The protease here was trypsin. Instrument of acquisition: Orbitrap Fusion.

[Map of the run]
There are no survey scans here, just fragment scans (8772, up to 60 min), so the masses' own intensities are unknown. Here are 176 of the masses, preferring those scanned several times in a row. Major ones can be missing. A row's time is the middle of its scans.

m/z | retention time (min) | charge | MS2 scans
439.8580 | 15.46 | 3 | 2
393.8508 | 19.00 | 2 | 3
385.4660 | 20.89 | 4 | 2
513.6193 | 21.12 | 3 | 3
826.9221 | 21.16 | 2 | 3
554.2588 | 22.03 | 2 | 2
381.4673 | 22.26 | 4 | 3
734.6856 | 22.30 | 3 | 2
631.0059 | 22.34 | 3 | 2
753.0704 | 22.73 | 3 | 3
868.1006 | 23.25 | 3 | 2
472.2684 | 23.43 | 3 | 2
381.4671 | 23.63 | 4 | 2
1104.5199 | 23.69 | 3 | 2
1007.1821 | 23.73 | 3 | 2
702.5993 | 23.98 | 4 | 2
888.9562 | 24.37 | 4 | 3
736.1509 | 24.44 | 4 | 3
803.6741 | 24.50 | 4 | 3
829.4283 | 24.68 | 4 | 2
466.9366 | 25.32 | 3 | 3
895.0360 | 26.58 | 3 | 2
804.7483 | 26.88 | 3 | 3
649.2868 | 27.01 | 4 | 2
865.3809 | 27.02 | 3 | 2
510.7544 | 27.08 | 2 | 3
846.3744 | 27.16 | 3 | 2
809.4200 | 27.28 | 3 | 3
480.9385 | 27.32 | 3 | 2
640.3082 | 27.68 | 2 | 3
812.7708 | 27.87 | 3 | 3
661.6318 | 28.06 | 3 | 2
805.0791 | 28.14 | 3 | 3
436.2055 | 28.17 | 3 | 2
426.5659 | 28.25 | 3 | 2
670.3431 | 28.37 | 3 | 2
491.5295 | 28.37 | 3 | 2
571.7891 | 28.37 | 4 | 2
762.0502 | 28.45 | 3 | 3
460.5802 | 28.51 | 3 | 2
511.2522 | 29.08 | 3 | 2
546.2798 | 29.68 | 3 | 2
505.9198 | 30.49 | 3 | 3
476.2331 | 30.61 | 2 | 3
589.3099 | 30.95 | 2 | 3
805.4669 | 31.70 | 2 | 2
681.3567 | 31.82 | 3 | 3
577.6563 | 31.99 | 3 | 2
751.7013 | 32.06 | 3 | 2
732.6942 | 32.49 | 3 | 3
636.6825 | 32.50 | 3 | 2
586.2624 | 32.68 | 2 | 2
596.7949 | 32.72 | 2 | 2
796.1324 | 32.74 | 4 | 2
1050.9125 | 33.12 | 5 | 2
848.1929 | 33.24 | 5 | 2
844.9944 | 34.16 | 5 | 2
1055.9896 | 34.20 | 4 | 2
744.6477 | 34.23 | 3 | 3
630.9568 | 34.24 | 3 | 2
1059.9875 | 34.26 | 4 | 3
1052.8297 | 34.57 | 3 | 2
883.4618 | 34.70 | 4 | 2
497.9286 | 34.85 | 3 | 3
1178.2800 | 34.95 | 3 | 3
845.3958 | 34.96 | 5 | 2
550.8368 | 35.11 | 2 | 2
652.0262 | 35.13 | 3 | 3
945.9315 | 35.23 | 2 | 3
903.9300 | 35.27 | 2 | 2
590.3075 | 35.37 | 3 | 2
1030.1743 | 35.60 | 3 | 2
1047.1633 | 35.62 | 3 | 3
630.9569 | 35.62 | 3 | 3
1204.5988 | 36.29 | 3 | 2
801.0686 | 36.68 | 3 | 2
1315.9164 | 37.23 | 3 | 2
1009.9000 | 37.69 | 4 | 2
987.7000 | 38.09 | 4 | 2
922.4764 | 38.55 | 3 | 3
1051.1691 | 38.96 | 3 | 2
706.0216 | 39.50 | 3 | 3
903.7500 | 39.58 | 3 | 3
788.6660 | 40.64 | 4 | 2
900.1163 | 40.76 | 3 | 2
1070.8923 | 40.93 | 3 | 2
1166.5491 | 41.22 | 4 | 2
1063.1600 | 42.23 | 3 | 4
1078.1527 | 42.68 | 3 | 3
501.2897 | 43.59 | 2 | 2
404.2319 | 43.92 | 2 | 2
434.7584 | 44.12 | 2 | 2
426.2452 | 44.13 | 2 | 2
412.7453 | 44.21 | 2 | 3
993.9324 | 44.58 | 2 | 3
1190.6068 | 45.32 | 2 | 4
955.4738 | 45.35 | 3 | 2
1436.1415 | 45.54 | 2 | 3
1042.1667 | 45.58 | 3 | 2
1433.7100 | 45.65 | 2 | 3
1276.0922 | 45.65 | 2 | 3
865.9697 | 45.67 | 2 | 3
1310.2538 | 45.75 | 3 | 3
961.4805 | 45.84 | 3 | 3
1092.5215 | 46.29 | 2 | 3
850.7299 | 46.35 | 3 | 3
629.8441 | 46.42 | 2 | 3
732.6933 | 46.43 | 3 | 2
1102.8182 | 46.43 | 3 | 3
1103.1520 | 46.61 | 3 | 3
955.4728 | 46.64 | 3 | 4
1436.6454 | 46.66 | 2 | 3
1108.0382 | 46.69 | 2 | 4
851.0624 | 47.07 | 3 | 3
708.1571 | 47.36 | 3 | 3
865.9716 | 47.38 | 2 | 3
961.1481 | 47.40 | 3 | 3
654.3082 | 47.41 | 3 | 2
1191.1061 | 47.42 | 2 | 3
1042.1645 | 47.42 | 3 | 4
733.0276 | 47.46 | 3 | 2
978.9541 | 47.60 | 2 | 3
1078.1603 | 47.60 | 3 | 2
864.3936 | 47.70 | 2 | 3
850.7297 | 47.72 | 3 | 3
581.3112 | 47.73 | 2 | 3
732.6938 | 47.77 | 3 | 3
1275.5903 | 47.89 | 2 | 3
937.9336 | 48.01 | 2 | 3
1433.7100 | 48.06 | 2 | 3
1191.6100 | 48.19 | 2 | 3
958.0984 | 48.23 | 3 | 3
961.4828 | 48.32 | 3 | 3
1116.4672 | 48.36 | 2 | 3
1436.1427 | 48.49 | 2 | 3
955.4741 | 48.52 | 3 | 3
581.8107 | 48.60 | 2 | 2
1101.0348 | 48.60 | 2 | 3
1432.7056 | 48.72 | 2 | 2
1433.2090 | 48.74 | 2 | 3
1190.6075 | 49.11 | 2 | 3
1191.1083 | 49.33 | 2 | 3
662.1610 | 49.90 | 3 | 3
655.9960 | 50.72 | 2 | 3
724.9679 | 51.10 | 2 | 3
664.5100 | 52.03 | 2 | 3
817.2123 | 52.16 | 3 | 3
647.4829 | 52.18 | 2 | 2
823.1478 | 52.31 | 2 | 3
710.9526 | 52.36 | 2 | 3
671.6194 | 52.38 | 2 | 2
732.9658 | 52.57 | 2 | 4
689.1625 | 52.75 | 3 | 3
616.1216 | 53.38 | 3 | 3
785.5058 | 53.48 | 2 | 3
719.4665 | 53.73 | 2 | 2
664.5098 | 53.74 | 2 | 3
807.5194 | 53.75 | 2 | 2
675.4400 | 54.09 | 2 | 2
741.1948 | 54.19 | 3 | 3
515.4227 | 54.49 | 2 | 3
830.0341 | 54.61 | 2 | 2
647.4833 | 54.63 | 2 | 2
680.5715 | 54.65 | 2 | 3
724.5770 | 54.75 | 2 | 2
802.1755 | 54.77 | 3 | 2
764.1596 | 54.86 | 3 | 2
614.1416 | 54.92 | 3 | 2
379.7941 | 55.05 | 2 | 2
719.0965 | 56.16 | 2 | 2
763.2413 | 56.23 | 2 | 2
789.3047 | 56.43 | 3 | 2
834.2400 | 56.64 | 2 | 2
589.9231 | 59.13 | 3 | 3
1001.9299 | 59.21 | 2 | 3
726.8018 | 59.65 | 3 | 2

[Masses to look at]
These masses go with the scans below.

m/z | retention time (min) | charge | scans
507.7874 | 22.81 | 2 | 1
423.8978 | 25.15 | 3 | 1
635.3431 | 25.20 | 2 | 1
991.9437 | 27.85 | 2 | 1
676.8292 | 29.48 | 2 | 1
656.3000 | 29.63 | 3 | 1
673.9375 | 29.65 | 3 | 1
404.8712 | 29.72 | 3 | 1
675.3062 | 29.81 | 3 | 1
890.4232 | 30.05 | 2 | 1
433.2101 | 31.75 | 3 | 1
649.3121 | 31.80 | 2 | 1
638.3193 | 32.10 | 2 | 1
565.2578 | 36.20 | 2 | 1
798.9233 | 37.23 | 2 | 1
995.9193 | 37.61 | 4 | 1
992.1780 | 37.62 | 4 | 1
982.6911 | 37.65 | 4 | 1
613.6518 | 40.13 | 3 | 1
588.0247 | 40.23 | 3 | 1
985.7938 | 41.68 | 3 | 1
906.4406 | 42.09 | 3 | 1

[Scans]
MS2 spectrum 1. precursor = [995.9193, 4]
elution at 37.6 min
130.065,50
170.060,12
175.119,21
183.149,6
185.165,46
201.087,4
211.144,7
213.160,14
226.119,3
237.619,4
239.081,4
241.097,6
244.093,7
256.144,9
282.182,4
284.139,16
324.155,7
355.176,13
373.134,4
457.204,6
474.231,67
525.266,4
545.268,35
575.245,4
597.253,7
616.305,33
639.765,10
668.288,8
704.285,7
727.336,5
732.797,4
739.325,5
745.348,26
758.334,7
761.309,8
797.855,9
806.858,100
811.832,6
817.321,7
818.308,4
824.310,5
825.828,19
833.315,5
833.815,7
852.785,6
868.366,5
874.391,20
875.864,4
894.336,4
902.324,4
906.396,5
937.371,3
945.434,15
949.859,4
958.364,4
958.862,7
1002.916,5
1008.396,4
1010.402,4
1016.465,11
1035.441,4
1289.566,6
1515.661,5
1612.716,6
Matches:
#1 VIPLAQDHEDENEEGGEVPWAPPEGSEAAEEAAPSDR, carrying an iron(III) ion in place of three protons (+52.911 Da) at an undetermined site - about even, 40%
Peak annotations: 175.12 y1, 474.23 y4, 237.62 y4²⁺, 545.27 y5, 616.31 y6, 745.35 y7, 874.39 y8, 945.43 y9, 1016.47 y10, 1289.57 y13, 1515.66 y15, 758.33 y15²⁺, 1612.72 y16, 806.86 y16²⁺, 213.16 b2, 958.36 b17²⁺, 457.20 y4-NH3, 727.34 y7-H2O, 797.86 y16-H2O²⁺, 185.17 a2, 183.15 int. IP-CO, 201.09 int. EA, 211.14 int. IP, 244.09 int. EN, 256.14 int. PW-CO, 282.18 int. PLA, 284.14 int. PW, 324.16 int. PPE, 355.18 int. PWA, 373.13 int. ENE, 597.25 int. PPEGSE, 958.86 b17²⁺+i

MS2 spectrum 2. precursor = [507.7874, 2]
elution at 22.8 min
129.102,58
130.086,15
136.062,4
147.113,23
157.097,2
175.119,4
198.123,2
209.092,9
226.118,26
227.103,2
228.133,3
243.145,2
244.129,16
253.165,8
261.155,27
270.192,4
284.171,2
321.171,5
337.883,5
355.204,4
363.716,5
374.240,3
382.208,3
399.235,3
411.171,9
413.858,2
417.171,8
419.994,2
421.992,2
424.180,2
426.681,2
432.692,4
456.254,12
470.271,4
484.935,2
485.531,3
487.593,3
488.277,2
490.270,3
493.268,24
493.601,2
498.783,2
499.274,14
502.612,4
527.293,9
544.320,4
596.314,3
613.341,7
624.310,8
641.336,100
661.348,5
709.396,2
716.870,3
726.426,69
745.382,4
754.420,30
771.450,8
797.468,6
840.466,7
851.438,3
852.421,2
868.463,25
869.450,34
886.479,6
Matches:
#1 LREAGNINK - almost certain, 99%
Peak annotations: 147.11 y1, 261.16 y2, 374.24 y3, 488.28 y4, 745.38 y7, 270.19 b2, 399.24 b3, 470.27 b4, 527.29 b5, 641.34 b6, 321.17 b6²⁺, 754.42 b7, 868.46 b8, 129.10 y1-H2O, 130.09 y1-NH3, 243.15 y2-H2O, 244.13 y2-NH3, 253.17 b2-NH3, 382.21 b3-NH3, 624.31 b6-NH3, 851.44 b8-NH3, 613.34 a6, 726.43 a7, 840.47 a8, 498.78 precursor-H2O²⁺, 499.27 precursor-NH3²⁺, 228.13 int. NI

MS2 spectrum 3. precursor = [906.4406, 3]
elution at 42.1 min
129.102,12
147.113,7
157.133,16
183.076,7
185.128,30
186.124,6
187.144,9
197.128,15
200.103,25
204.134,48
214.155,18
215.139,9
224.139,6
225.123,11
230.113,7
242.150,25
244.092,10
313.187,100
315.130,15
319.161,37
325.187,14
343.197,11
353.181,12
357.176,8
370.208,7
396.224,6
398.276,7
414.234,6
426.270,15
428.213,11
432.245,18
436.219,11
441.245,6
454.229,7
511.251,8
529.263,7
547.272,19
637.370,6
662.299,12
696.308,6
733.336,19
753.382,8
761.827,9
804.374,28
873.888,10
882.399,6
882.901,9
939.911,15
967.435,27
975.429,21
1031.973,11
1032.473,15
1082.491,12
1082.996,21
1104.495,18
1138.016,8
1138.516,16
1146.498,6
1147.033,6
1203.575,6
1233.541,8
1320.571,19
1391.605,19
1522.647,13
Matches:
#1 IAQLQTLADQLMASEHYAADDIDGK - almost certain, 99%
Peak annotations: 147.11 y1, 204.13 y2, 319.16 y3, 432.25 y4, 547.27 y5, 662.30 y6, 733.34 y7, 804.37 y8, 967.44 y9, 1104.50 y10, 1233.54 y11, 1320.57 y12, 1391.61 y13, 696.31 y13²⁺, 1522.65 y14, 761.83 y14²⁺, 882.40 y16²⁺, 939.91 y17²⁺, 975.43 y18²⁺, 1031.97 y19²⁺, 1082.49 y20²⁺, 185.13 b2, 313.19 b3, 426.27 b4, 129.10 y1-H2O, 186.12 y2-H2O, 414.23 y4-H2O, 529.26 y5-H2O, 873.89 y16-NH3²⁺, 1138.02 y21-NH3²⁺, 637.37 b6-H2O, 157.13 a2, 398.28 a4, 187.14 int. TL-CO, 197.13 int. TL-H2O, 200.10 int. AQ, 214.16 int. QL-CO, 215.14 int. TL, 230.11 int. QT, 242.15 int. QL, 244.09 int. DQ, 315.13 int. ADQ, 325.19 int. LQT-H2O, 343.20 int. LQT, 357.18 int. DQL, 370.21 int. QLQ, 428.21 int. LADQ, 441.25 int. AQLQ, 882.90 y16²⁺+i, 1032.47 y19²⁺+i, 1083.00 y20²⁺+i, 1138.52 y21-NH3²⁺+i

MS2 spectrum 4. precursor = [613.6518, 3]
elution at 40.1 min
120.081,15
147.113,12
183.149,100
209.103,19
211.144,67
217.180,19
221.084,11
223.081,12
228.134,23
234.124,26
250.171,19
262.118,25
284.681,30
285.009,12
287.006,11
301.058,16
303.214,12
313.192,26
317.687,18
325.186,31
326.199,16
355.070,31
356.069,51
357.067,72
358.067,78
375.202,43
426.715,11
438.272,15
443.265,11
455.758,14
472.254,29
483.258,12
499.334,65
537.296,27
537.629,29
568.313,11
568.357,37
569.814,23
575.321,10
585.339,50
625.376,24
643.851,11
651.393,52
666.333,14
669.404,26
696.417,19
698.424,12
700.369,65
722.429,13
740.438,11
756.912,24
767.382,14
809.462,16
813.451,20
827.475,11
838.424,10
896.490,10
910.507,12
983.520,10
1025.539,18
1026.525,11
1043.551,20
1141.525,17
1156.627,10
Matches:
#1 LPINFLDTSATS(ph)PVRK - highly likely, 95%
Peak annotations: 147.11 y1, 303.21 y2, 499.33 y4, 250.17 y4²⁺, 666.33 y5, 767.38 y6, 838.42 y7, 1141.53 y10, 211.14 b2, 438.27 b4, 585.34 b5, 698.42 b6, 813.45 b7, 568.36 y5-H3PO4, 284.68 y5-H3PO4²⁺, 669.40 y6-H3PO4, 740.44 y7-H3PO4, 827.48 y8-H3PO4, 1043.55 y10-H3PO4, 1156.63 y11-H3PO4, 568.31 b5-NH3, 896.49 b8-H2O, 983.52 b9-H2O, 183.15 a2, 325.19 int. PIN, 375.20 int. INF, 472.25 int. PINF, 700.37 int. PINFLD, 120.08 Imm-F

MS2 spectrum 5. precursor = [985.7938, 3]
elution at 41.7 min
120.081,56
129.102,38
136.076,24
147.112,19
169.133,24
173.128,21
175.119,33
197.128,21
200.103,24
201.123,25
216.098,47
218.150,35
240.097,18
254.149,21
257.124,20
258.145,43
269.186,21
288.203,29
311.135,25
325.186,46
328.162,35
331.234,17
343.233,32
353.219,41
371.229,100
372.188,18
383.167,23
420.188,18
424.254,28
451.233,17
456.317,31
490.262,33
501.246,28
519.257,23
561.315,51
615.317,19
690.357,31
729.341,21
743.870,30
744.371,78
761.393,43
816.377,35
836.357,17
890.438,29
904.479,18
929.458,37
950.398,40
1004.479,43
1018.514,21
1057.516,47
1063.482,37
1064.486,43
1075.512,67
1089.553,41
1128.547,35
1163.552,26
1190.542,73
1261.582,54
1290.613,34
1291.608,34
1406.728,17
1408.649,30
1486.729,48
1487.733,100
Matches:
#1 KQDLEDSLQAQQYFADANEAESWIR - almost certain, 99%
Peak annotations: 175.12 y1, 288.20 y2, 561.32 y4, 690.36 y5, 761.39 y6, 890.44 y7, 1004.48 y8, 1075.51 y9, 1190.54 y10, 1261.58 y11, 1408.65 y12, 372.19 b3, 729.34 b6, 816.38 b7, 929.46 b8, 1057.52 b9, 1128.55 b10, 744.37 y6-NH3, 120.08 b2-H2O²⁺, 328.16 int. QAQ, 420.19 int. QQY, 136.08 Imm-Y

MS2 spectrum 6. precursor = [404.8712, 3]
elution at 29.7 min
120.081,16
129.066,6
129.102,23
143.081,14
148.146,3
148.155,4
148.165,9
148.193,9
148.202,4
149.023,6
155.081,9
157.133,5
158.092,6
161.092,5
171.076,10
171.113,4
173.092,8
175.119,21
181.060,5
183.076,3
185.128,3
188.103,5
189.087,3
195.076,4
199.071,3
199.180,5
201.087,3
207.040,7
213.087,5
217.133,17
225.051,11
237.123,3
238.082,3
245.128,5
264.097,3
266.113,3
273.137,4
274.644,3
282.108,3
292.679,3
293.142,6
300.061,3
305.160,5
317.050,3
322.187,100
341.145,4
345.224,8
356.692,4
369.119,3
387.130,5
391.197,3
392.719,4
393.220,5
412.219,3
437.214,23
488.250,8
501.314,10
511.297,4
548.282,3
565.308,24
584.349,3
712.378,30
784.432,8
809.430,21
Matches:
#1 NTSTPFKDFR - almost certain, 99%
Peak annotations: 175.12 y1, 322.19 y2, 437.21 y3, 565.31 y4, 712.38 y5, 356.69 y5²⁺, 809.43 y6, 158.09 y1-NH3, 305.16 y2-NH3, 548.28 y4-NH3, 274.64 y4-NH3²⁺, 199.07 b2-NH3, 188.10 a2, 161.09 int. TS-CO, 171.08 int. TS-H2O, 189.09 int. TS, 217.13 int. PF-CO, 245.13 int. PF, 391.20 int. FKD, 488.25 int. PFKD, 120.08 Imm-F

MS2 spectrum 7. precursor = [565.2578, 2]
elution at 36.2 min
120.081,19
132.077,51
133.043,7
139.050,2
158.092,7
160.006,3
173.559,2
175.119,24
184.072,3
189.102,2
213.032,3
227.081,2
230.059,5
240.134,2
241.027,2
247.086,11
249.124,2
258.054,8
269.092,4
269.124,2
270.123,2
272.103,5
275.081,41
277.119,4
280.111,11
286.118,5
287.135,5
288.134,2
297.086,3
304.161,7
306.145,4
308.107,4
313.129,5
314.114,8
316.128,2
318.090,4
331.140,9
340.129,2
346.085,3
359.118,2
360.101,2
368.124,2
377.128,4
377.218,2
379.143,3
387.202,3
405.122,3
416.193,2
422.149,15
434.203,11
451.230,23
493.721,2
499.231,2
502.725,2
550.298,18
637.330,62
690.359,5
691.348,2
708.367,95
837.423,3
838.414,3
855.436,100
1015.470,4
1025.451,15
Matches:
#1 NC(cam)FASVFER - almost certain, 99%
Peak annotations: 175.12 y1, 304.16 y2, 451.23 y3, 550.30 y4, 637.33 y5, 708.37 y6, 855.44 y7, 1015.47 y8, 275.08 b2, 422.15 b3, 158.09 y1-NH3, 287.14 y2-NH3, 434.20 y3-NH3, 690.36 y6-H2O, 837.42 y7-H2O, 838.41 y7-NH3, 499.23 y8-H2O²⁺, 258.05 b2-NH3, 405.12 b3-NH3, 247.09 a2, 249.12 int. FE-CO, 277.12 int. FE, 280.11 int. C(cam)F-CO, 288.13 int. FAS-H2O, 306.15 int. FAS, 308.11 int. C(cam)F, 379.14 int. C(cam)FA, 120.08 Imm-F, 133.04 Imm-C(cam)

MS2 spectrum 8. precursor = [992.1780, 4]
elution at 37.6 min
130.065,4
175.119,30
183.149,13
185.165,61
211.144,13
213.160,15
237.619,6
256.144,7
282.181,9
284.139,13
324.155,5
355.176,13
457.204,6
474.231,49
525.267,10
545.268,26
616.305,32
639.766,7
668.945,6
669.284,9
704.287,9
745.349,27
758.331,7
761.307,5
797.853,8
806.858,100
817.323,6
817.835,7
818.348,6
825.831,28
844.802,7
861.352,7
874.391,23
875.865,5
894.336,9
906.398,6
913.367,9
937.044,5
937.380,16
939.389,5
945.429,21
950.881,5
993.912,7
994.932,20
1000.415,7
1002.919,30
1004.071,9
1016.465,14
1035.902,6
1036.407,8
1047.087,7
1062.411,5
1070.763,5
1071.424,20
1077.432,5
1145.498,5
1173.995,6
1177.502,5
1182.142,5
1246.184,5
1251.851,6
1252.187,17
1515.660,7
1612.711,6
Matches:
#1 VIPLAQDHEDENEEGGEVPWAPPEGSEAAEEAAPSDR plus a calcium ion in place of two protons (+37.947 Da), site not determined - about even, 40%
Peak annotations: 175.12 y1, 474.23 y4, 237.62 y4²⁺, 545.27 y5, 616.31 y6, 745.35 y7, 874.39 y8, 945.43 y9, 1016.47 y10, 1145.50 y11, 1515.66 y15, 758.33 y15²⁺, 1612.71 y16, 806.86 y16²⁺, 1174.00 y23²⁺, 1251.85 y35³⁺, 213.16 b2, 950.88 b17²⁺, 1000.42 b18²⁺, 1177.50 b21²⁺, 457.20 y4-NH3, 797.85 y16-H2O²⁺, 185.17 a2, 183.15 int. IP-CO, 211.14 int. IP, 256.14 int. PW-CO, 282.18 int. PLA, 284.14 int. PW, 324.16 int. PPE, 355.18 int. PWA, 525.27 int. PLAQD, 1252.19 y35³⁺+i

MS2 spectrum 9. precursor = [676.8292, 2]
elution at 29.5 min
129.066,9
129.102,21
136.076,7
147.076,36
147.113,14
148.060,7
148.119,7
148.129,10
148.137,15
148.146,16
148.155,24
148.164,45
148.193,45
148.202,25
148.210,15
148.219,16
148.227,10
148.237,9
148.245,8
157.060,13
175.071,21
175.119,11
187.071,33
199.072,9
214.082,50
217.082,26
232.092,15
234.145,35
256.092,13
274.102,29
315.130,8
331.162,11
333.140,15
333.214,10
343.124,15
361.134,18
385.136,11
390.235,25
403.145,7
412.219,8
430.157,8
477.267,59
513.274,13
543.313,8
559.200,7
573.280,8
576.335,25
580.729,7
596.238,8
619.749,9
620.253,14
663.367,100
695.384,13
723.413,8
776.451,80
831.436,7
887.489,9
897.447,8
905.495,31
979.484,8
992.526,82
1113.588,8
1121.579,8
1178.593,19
Matches:
#1 SSGESELSVSGVSK - almost certain, 99%
Peak annotations: 147.11 y1, 234.15 y2, 333.21 y3, 390.24 y4, 477.27 y5, 576.34 y6, 663.37 y7, 776.45 y8, 905.50 y9, 992.53 y10, 1178.59 y12, 175.07 b2, 232.09 b3, 361.13 b4, 129.10 y1-H2O, 887.49 y9-H2O, 157.06 b2-H2O, 214.08 b3-H2O, 343.12 b4-H2O, 430.16 b5-H2O, 559.20 b6-H2O, 147.08 a2, 333.14 a4, 187.07 int. GE, 199.07 int. ES-H2O, 217.08 int. ES, 256.09 int. SGE-H2O, 274.10 int. SGE, 331.16 int. SVSG, 403.15 int. GESE

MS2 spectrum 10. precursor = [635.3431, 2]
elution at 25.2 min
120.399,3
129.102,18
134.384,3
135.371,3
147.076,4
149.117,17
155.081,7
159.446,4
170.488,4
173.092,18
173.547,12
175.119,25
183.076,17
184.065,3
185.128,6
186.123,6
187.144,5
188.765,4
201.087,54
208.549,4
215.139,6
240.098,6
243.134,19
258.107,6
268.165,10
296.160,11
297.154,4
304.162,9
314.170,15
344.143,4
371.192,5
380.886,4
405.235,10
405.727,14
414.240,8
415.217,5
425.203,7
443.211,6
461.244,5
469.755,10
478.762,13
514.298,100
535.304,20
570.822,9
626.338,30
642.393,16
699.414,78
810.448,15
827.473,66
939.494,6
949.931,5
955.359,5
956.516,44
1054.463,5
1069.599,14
Matches:
#1 EALEQGKPIER - almost certain, 99%
Peak annotations: 175.12 y1, 304.16 y2, 514.30 y4, 642.39 y5, 699.41 y6, 827.47 y7, 414.24 y7²⁺, 956.52 y8, 478.76 y8²⁺, 1069.60 y9, 535.30 y9²⁺, 570.82 y10²⁺, 201.09 b2, 314.17 b3, 443.21 b4, 810.45 y7-NH3, 405.24 y7-H2O²⁺, 405.73 y7-NH3²⁺, 939.49 y8-NH3, 469.76 y8-H2O²⁺, 183.08 b2-H2O, 296.16 b3-H2O, 425.20 b4-H2O, 173.09 a2, 415.22 a4, 626.34 precursor-H2O²⁺, 185.13 int. AL, 186.12 int. GK, 215.14 int. LE-CO, 240.10 int. EQ-H2O, 243.13 int. LE, 258.11 int. EQ, 371.19 int. LEQ

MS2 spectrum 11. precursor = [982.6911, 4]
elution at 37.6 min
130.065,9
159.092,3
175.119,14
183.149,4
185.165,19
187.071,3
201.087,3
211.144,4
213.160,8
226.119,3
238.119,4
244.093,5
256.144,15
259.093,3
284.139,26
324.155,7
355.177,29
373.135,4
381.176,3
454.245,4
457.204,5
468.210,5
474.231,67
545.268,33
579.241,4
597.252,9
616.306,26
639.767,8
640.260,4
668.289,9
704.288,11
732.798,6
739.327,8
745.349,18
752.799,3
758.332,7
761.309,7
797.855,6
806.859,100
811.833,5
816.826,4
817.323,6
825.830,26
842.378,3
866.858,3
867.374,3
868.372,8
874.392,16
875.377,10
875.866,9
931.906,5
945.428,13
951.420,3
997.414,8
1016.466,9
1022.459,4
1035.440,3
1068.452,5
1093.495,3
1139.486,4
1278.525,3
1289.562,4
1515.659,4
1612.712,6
Matches:
#1 VIPLAQDHEDENEEGGEVPWAPPEGSEAAEEAAPSDR - highly likely, 90%
Peak annotations: 175.12 y1, 474.23 y4, 545.27 y5, 616.31 y6, 745.35 y7, 874.39 y8, 945.43 y9, 1016.47 y10, 1289.56 y13, 1515.66 y15, 758.33 y15²⁺, 1612.71 y16, 806.86 y16²⁺, 842.38 y17²⁺, 213.16 b2, 931.91 b17²⁺, 457.20 y4-NH3, 797.86 y16-H2O²⁺, 185.17 a2, 183.15 int. IP-CO, 187.07 int. EG, 201.09 int. EA, 211.14 int. IP, 244.09 int. QD, 256.14 int. PW-CO, 259.09 int. EE, 284.14 int. PW, 324.16 int. PPE, 355.18 int. PWA, 373.14 int. ENE, 381.18 int. PPEG, 454.25 int. VPWA, 468.21 int. PPEGS, 597.25 int. PPEGSE, 159.09 Imm-W

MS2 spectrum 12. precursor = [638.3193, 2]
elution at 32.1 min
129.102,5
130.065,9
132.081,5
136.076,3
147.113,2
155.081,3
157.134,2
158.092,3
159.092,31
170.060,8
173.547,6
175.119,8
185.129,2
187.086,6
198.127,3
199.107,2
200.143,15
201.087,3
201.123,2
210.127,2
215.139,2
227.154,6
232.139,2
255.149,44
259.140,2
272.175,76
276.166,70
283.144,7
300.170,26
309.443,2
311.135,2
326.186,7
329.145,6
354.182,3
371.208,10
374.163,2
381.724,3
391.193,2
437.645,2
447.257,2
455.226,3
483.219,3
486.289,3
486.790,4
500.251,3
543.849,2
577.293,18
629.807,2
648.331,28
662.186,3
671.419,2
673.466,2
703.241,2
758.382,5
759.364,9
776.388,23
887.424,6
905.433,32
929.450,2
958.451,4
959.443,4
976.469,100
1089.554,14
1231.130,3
Matches:
#1 WLAEQASVDTR - almost certain, 99%
Peak annotations: 175.12 y1, 276.17 y2, 391.19 y3, 577.29 y5, 648.33 y6, 776.39 y7, 905.43 y8, 976.47 y9, 1089.55 y10, 300.17 b2, 371.21 b3, 500.25 b4, 158.09 y1-NH3, 259.14 y2-NH3, 374.16 y3-NH3, 758.38 y7-H2O, 759.36 y7-NH3, 887.42 y8-H2O, 958.45 y9-H2O, 959.44 y9-NH3, 272.18 a2, 629.81 precursor-NH3²⁺, 157.13 int. LA-CO, 185.13 int. LA, 201.09 int. AE, 311.14 int. AEQ-H2O, 329.15 int. AEQ, 159.09 Imm-W

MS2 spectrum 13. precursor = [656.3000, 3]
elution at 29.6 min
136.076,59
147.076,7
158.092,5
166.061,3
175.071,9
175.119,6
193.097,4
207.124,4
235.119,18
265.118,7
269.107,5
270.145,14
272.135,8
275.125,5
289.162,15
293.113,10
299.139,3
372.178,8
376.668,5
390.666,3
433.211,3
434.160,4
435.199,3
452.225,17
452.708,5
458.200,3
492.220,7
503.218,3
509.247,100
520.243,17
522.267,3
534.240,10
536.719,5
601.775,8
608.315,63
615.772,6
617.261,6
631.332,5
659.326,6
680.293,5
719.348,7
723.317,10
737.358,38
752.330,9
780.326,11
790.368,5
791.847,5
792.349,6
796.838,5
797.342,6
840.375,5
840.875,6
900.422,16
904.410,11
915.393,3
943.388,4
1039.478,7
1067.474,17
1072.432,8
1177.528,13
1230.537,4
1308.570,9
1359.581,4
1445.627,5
Matches:
#1 SSLPHHMGGYYEVGYGGR - almost certain, 99%
Peak annotations: 175.12 y1, 289.16 y3, 452.23 y4, 509.25 y5, 608.32 y6, 737.36 y7, 900.42 y8, 1177.53 y11, 1308.57 y12, 1445.63 y13, 723.32 y13²⁺, 791.85 y14²⁺, 840.38 y15²⁺, 175.07 b2, 522.27 b5, 659.33 b6, 790.37 b7, 904.41 b9, 452.71 b9²⁺, 1067.47 b10, 534.24 b10²⁺, 1230.54 b11, 615.77 b11²⁺, 1359.58 b12, 680.29 b12²⁺, 158.09 y1-NH3, 272.14 y3-NH3, 435.20 y4-NH3, 492.22 y5-NH3, 719.35 y7-H2O, 270.15 b3-H2O, 147.08 a2, 631.33 a6, 1039.48 a10, 207.12 int. PH-CO, 235.12 int. PH, 265.12 int. YE-CO, 269.11 int. HM, 275.13 int. HH, 293.11 int. YE, 372.18 int. PHH, 503.22 int. PHHM, 617.26 int. PHHMGG, 136.08 Imm-Y, 792.35 y14²⁺+i, 840.88 y15²⁺+i

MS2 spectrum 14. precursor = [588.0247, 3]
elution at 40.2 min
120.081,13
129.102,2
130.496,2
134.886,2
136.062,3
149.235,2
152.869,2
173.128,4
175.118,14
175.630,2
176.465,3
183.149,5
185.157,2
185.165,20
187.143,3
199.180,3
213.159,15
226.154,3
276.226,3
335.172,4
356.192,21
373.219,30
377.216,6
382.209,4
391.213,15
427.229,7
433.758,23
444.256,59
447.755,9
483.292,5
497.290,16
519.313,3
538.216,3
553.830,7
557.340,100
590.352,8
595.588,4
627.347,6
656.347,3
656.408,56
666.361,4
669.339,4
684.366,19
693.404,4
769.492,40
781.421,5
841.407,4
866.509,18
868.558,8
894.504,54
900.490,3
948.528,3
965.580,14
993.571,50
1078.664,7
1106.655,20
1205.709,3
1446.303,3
Matches:
#1 LLRDEGPIVLVLAPTR - almost certain, 99%
Peak annotations: 175.12 y1, 373.22 y3, 444.26 y4, 557.34 y5, 656.41 y6, 769.49 y7, 868.56 y8, 627.35 b5, 684.37 b6, 781.42 b7, 391.21 b7²⁺, 894.50 b8, 447.76 b8²⁺, 993.57 b9, 497.29 b9²⁺, 1106.66 b10, 553.83 b10²⁺, 356.19 y3-NH3, 427.23 y4-NH3, 666.36 b6-H2O, 382.21 b7-H2O²⁺, 199.18 a2, 866.51 a8, 965.58 a9, 1078.66 a10, 185.17 int. IV-CO, 213.16 int. IV

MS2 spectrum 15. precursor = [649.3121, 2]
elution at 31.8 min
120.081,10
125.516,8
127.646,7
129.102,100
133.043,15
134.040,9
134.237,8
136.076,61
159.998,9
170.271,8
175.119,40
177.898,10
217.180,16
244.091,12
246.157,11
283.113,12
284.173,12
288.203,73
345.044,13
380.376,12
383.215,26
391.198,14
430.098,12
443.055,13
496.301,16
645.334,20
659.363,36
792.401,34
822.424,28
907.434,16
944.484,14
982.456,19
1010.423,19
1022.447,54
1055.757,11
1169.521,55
Matches:
#1 KFDDFQNDLR - almost certain, 99%
Peak annotations: 175.12 y1, 288.20 y2, 645.33 y5, 792.40 y6, 907.43 y7, 1022.45 y8, 1169.52 y9, 391.20 b3, 1010.42 b8, 120.08 Imm-F

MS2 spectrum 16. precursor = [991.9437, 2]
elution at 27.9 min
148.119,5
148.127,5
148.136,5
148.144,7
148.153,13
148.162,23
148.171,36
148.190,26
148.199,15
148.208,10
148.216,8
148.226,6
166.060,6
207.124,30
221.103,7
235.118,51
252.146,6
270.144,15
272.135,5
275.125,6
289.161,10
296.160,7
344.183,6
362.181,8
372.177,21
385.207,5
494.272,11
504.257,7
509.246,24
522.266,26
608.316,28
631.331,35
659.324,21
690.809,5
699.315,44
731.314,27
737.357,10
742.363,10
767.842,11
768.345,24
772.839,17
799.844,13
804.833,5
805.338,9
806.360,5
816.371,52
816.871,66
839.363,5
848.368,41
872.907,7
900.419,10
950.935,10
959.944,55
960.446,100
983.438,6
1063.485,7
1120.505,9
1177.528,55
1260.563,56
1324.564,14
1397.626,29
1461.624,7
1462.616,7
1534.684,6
Relative to scan 13, the neutral mass is about 15.99 Da heavier. Recurring here: scan 13's b5, b6, y3, y5, y6, y7, y8 and y11. Shifted by that mass, divided by the ion's charge: scan 13's b7 to 806.36, y12 to 1324.56, y13 to 1461.62, y13²⁺ to 731.31, y14²⁺ to 799.84.
Matches:
#1 SSLPHHM(ox)GGYYEVGYGGR - almost certain, 99%
Peak annotations: 289.16 y3, 509.25 y5, 608.32 y6, 737.36 y7, 900.42 y8, 1063.49 y9, 1120.51 y10, 1177.53 y11, 1324.56 y12, 1461.62 y13, 731.31 y13²⁺, 799.84 y14²⁺, 848.37 y15²⁺, 385.21 b4, 522.27 b5, 659.32 b6, 806.36 b7, 272.14 y3-NH3, 1260.56 y12-CH4SO, 1397.63 y13-CH4SO, 699.32 y13-CH4SO²⁺, 1534.68 y14-CH4SO, 767.84 y14-CH4SO²⁺, 816.37 y15-CH4SO²⁺, 839.36 y15-H2O²⁺, 270.14 b3-H2O, 504.26 b5-H2O, 742.36 b7-CH4SO, 494.27 a5, 631.33 a6, 959.94 precursor-CH4SO²⁺, 983.44 precursor-NH3²⁺, 372.18 int. PHH, 816.87 y15-CH4SO²⁺+i, 960.45 precursor-CH4SO²⁺+i, 1462.62 y13+i

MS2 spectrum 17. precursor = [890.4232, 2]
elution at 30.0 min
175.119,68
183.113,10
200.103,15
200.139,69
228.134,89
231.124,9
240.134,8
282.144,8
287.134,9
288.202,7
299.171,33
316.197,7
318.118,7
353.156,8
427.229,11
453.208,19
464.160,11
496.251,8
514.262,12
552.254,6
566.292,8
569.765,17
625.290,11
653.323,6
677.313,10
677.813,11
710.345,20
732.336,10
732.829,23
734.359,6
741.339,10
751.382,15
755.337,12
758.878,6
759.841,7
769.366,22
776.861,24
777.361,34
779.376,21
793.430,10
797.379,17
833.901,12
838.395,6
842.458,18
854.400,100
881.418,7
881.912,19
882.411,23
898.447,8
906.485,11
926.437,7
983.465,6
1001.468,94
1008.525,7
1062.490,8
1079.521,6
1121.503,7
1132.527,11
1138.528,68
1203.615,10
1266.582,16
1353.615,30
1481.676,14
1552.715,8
Matches:
#1 NLAQSQHFGSGSIYDR - almost certain, 99%
Peak annotations: 175.12 y1, 453.21 y3, 566.29 y4, 653.32 y5, 710.35 y6, 797.38 y7, 854.40 y8, 1001.47 y9, 1138.53 y10, 569.77 y10²⁺, 1266.58 y11, 1353.62 y12, 677.31 y12²⁺, 1481.68 y13, 741.34 y13²⁺, 1552.72 y14, 776.86 y14²⁺, 228.13 b2, 299.17 b3, 427.23 b4, 514.26 b5, 779.38 b7, 983.47 b9, 1121.50 y10-NH3, 732.34 y13-H2O²⁺, 732.83 y13-NH3²⁺, 282.14 b3-NH3, 496.25 b5-H2O, 625.29 b6-NH3, 200.14 a2, 751.38 a7, 881.42 precursor-H2O²⁺, 881.91 precursor-NH3²⁺, 200.10 int. AQ, 287.13 int. AQS, 353.16 int. SQH, 677.81 y12²⁺+i, 777.36 y14²⁺+i, 882.41 precursor-NH3²⁺+i

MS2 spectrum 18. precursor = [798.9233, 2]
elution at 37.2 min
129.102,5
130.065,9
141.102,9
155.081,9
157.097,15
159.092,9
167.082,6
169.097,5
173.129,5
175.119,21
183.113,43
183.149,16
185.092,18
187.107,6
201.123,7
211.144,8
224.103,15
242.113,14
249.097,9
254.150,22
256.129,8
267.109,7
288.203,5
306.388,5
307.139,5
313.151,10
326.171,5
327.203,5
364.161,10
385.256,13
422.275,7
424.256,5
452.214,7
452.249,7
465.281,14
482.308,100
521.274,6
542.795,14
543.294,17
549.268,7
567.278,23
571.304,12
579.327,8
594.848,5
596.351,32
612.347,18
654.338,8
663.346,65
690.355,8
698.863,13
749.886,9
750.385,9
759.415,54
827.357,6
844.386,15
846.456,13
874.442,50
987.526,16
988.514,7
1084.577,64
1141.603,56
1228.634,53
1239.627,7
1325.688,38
Matches:
#1 ISAPSGPLDYNPPLR - almost certain, 99%
Peak annotations: 175.12 y1, 288.20 y2, 385.26 y3, 482.31 y4, 596.35 y5, 759.42 y6, 874.44 y7, 987.53 y8, 1084.58 y9, 542.80 y9²⁺, 1141.60 y10, 571.30 y10²⁺, 1228.63 y11, 1325.69 y12, 663.35 y12²⁺, 698.86 y13²⁺, 201.12 b2, 465.28 y4-NH3, 579.33 y5-NH3, 654.34 y12-H2O²⁺, 690.36 y13-NH3²⁺, 183.11 b2-H2O, 254.15 b3-H2O, 173.13 a2, 141.10 int. AP-CO, 155.08 int. GP, 157.10 int. PS-CO, 167.08 int. PS-H2O, 169.10 int. AP, 183.15 int. PL-CO, 185.09 int. PS, 211.14 int. PL, 224.10 int. PSG-H2O, 242.11 int. PSG, 256.13 int. SAP, 313.15 int. APSG, 326.17 int. PLD, 452.25 int. PSGPL, 567.28 int. PSGPLD, 543.29 y9²⁺+i

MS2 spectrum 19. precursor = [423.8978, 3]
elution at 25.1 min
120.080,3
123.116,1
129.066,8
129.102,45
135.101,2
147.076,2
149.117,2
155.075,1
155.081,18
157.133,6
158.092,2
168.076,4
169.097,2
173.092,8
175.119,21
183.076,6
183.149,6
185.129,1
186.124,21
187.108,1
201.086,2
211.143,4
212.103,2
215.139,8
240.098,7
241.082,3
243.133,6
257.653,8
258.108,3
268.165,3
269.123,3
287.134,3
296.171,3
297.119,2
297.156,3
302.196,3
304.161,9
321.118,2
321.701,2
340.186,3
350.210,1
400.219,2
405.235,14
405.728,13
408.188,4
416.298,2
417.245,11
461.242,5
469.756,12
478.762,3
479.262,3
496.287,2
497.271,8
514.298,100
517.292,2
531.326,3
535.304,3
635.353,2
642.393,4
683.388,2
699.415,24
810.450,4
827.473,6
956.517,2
The same neutral mass as scan 10, at another charge and at about the same time. The peaks in common include that scan's y2, y4, y5, y6, y7, y8, y8²⁺ and y9²⁺.
Matches:
#1 EALEQGKPIER - almost certain, 99%
Peak annotations: 175.12 y1, 304.16 y2, 417.25 y3, 514.30 y4, 257.65 y4²⁺, 642.39 y5, 321.70 y5²⁺, 699.42 y6, 350.21 y6²⁺, 827.47 y7, 956.52 y8, 478.76 y8²⁺, 535.30 y9²⁺, 201.09 b2, 158.09 y1-NH3, 287.13 y2-NH3, 400.22 y3-NH3, 496.29 y4-H2O, 497.27 y4-NH3, 810.45 y7-NH3, 405.24 y7-H2O²⁺, 405.73 y7-NH3²⁺, 469.76 y8-H2O²⁺, 183.08 b2-H2O, 173.09 a2, 157.13 int. AL-CO, 183.15 int. PI-CO, 185.13 int. AL, 186.12 int. GK, 211.14 int. PI, 215.14 int. LE-CO, 240.10 int. EQ-H2O, 243.13 int. LE, 258.11 int. EQ, 340.19 int. PIE, 479.26 y8²⁺+i

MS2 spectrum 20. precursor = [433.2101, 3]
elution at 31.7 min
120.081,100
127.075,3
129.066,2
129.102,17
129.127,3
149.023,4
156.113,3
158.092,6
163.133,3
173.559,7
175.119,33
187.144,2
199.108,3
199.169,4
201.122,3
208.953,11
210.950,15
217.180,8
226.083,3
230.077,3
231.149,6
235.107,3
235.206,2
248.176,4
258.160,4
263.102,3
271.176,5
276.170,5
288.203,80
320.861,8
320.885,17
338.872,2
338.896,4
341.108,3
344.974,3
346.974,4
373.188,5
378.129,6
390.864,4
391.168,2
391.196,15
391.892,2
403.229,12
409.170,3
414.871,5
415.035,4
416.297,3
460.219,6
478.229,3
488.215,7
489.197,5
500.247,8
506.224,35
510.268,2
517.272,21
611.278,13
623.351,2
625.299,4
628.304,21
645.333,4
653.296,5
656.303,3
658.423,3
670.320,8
Same neutral mass as scan 15, in a different charge state and at about the same time. Recurring here: that scan's b3, y1, y2 and y5.
Matches:
#1 KFDDFQNDLR - almost certain, 99%
Peak annotations: 175.12 y1, 288.20 y2, 403.23 y3, 517.27 y4, 645.33 y5, 276.17 b2, 391.20 b3, 506.22 b4, 653.30 b5, 158.09 y1-NH3, 271.18 y2-NH3, 500.25 y4-NH3, 628.30 y5-NH3, 258.16 b2-H2O, 373.19 b3-H2O, 488.22 b4-H2O, 489.20 b4-NH3, 248.18 a2, 478.23 a4, 625.30 a5, 230.08 int. ND, 235.11 int. FD-CO, 263.10 int. FD, 378.13 int. FDD, 120.08 Imm-F

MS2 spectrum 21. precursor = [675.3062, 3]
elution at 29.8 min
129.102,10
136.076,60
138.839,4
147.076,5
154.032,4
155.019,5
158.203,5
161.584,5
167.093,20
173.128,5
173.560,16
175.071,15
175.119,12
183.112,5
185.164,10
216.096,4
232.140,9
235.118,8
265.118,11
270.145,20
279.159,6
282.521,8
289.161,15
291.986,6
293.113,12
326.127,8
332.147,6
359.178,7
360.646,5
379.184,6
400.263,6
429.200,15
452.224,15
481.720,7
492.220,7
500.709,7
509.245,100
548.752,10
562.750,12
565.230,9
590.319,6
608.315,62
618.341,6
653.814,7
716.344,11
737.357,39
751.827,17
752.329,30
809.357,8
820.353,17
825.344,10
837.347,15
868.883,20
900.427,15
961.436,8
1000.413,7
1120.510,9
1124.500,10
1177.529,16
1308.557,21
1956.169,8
Against scan 13, this peptide measures about 57.02 Da heavier. Recurring here: scan 13's y3, y4, y5, y6, y7, y8, y11 and y12. Shifted by that mass, divided by the ion's charge: scan 13's b6 to 716.34, b9 to 961.44, b10 to 1124.50, b10²⁺ to 562.75, y13²⁺ to 751.83.
Matches:
#1 SSLPHH(cam)MGGYYEVGYGGR - highly likely, 85%
Peak annotations: 175.12 y1, 232.14 y2, 289.16 y3, 452.22 y4, 509.25 y5, 608.32 y6, 737.36 y7, 900.43 y8, 1120.51 y10, 1177.53 y11, 1308.56 y12, 751.83 y13²⁺, 820.35 y14²⁺, 868.88 y15²⁺, 175.07 b2, 716.34 b6, 961.44 b9, 1124.50 b10, 562.75 b10²⁺, 492.22 y5-NH3, 270.15 b3-H2O, 147.08 a2, 235.12 int. PH, 265.12 int. YE-CO, 293.11 int. YE, 326.13 int. H(cam)M, 332.15 int. HH(cam), 429.20 int. PHH(cam), 136.08 Imm-Y, 752.33 y13²⁺+i

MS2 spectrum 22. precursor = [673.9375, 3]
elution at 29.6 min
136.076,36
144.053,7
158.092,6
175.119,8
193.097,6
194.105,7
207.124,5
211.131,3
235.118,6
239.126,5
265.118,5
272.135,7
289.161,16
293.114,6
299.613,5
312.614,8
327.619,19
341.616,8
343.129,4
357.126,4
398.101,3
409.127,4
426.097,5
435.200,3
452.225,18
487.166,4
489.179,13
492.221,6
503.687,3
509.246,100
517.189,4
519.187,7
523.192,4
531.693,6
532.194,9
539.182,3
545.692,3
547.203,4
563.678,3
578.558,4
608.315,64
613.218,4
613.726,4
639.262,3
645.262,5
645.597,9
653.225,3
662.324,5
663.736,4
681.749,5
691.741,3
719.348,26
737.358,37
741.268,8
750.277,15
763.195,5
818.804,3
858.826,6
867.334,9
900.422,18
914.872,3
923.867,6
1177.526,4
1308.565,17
Matches: unidentified

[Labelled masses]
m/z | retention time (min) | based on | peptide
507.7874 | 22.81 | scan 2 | LREAGNINK
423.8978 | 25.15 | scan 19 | EALEQGKPIER
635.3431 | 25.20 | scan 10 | EALEQGKPIER
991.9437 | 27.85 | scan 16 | SSLPHHM(ox)GGYYEVGYGGR
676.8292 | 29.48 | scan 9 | SSGESELSVSGVSK
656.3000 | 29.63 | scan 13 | SSLPHHMGGYYEVGYGGR
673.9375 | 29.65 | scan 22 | unknown
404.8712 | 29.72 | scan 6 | NTSTPFKDFR
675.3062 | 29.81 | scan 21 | SSLPHH(cam)MGGYYEVGYGGR
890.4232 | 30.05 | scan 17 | NLAQSQHFGSGSIYDR
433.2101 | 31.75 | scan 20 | KFDDFQNDLR
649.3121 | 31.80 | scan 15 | KFDDFQNDLR
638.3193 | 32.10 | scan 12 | WLAEQASVDTR
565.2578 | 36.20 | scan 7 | NC(cam)FASVFER
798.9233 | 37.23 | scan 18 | ISAPSGPLDYNPPLR
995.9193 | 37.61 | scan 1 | VIPLAQDHEDENEEGGEVPWAPPEGSEAAEEAAPSDR + an iron(III) ion in place of three protons (+52.911 Da) (site open) (only a guess)
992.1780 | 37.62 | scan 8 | VIPLAQDHEDENEEGGEVPWAPPEGSEAAEEAAPSDR with a calcium ion in place of two protons (+37.947 Da); the site is not settled (only a guess)
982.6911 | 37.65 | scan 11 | VIPLAQDHEDENEEGGEVPWAPPEGSEAAEEAAPSDR
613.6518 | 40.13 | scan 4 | LPINFLDTSATS(ph)PVRK
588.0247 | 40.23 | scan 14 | LLRDEGPIVLVLAPTR
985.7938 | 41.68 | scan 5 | KQDLEDSLQAQQYFADANEAESWIR
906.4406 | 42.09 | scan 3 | IAQLQTLADQLMASEHYAADDIDGK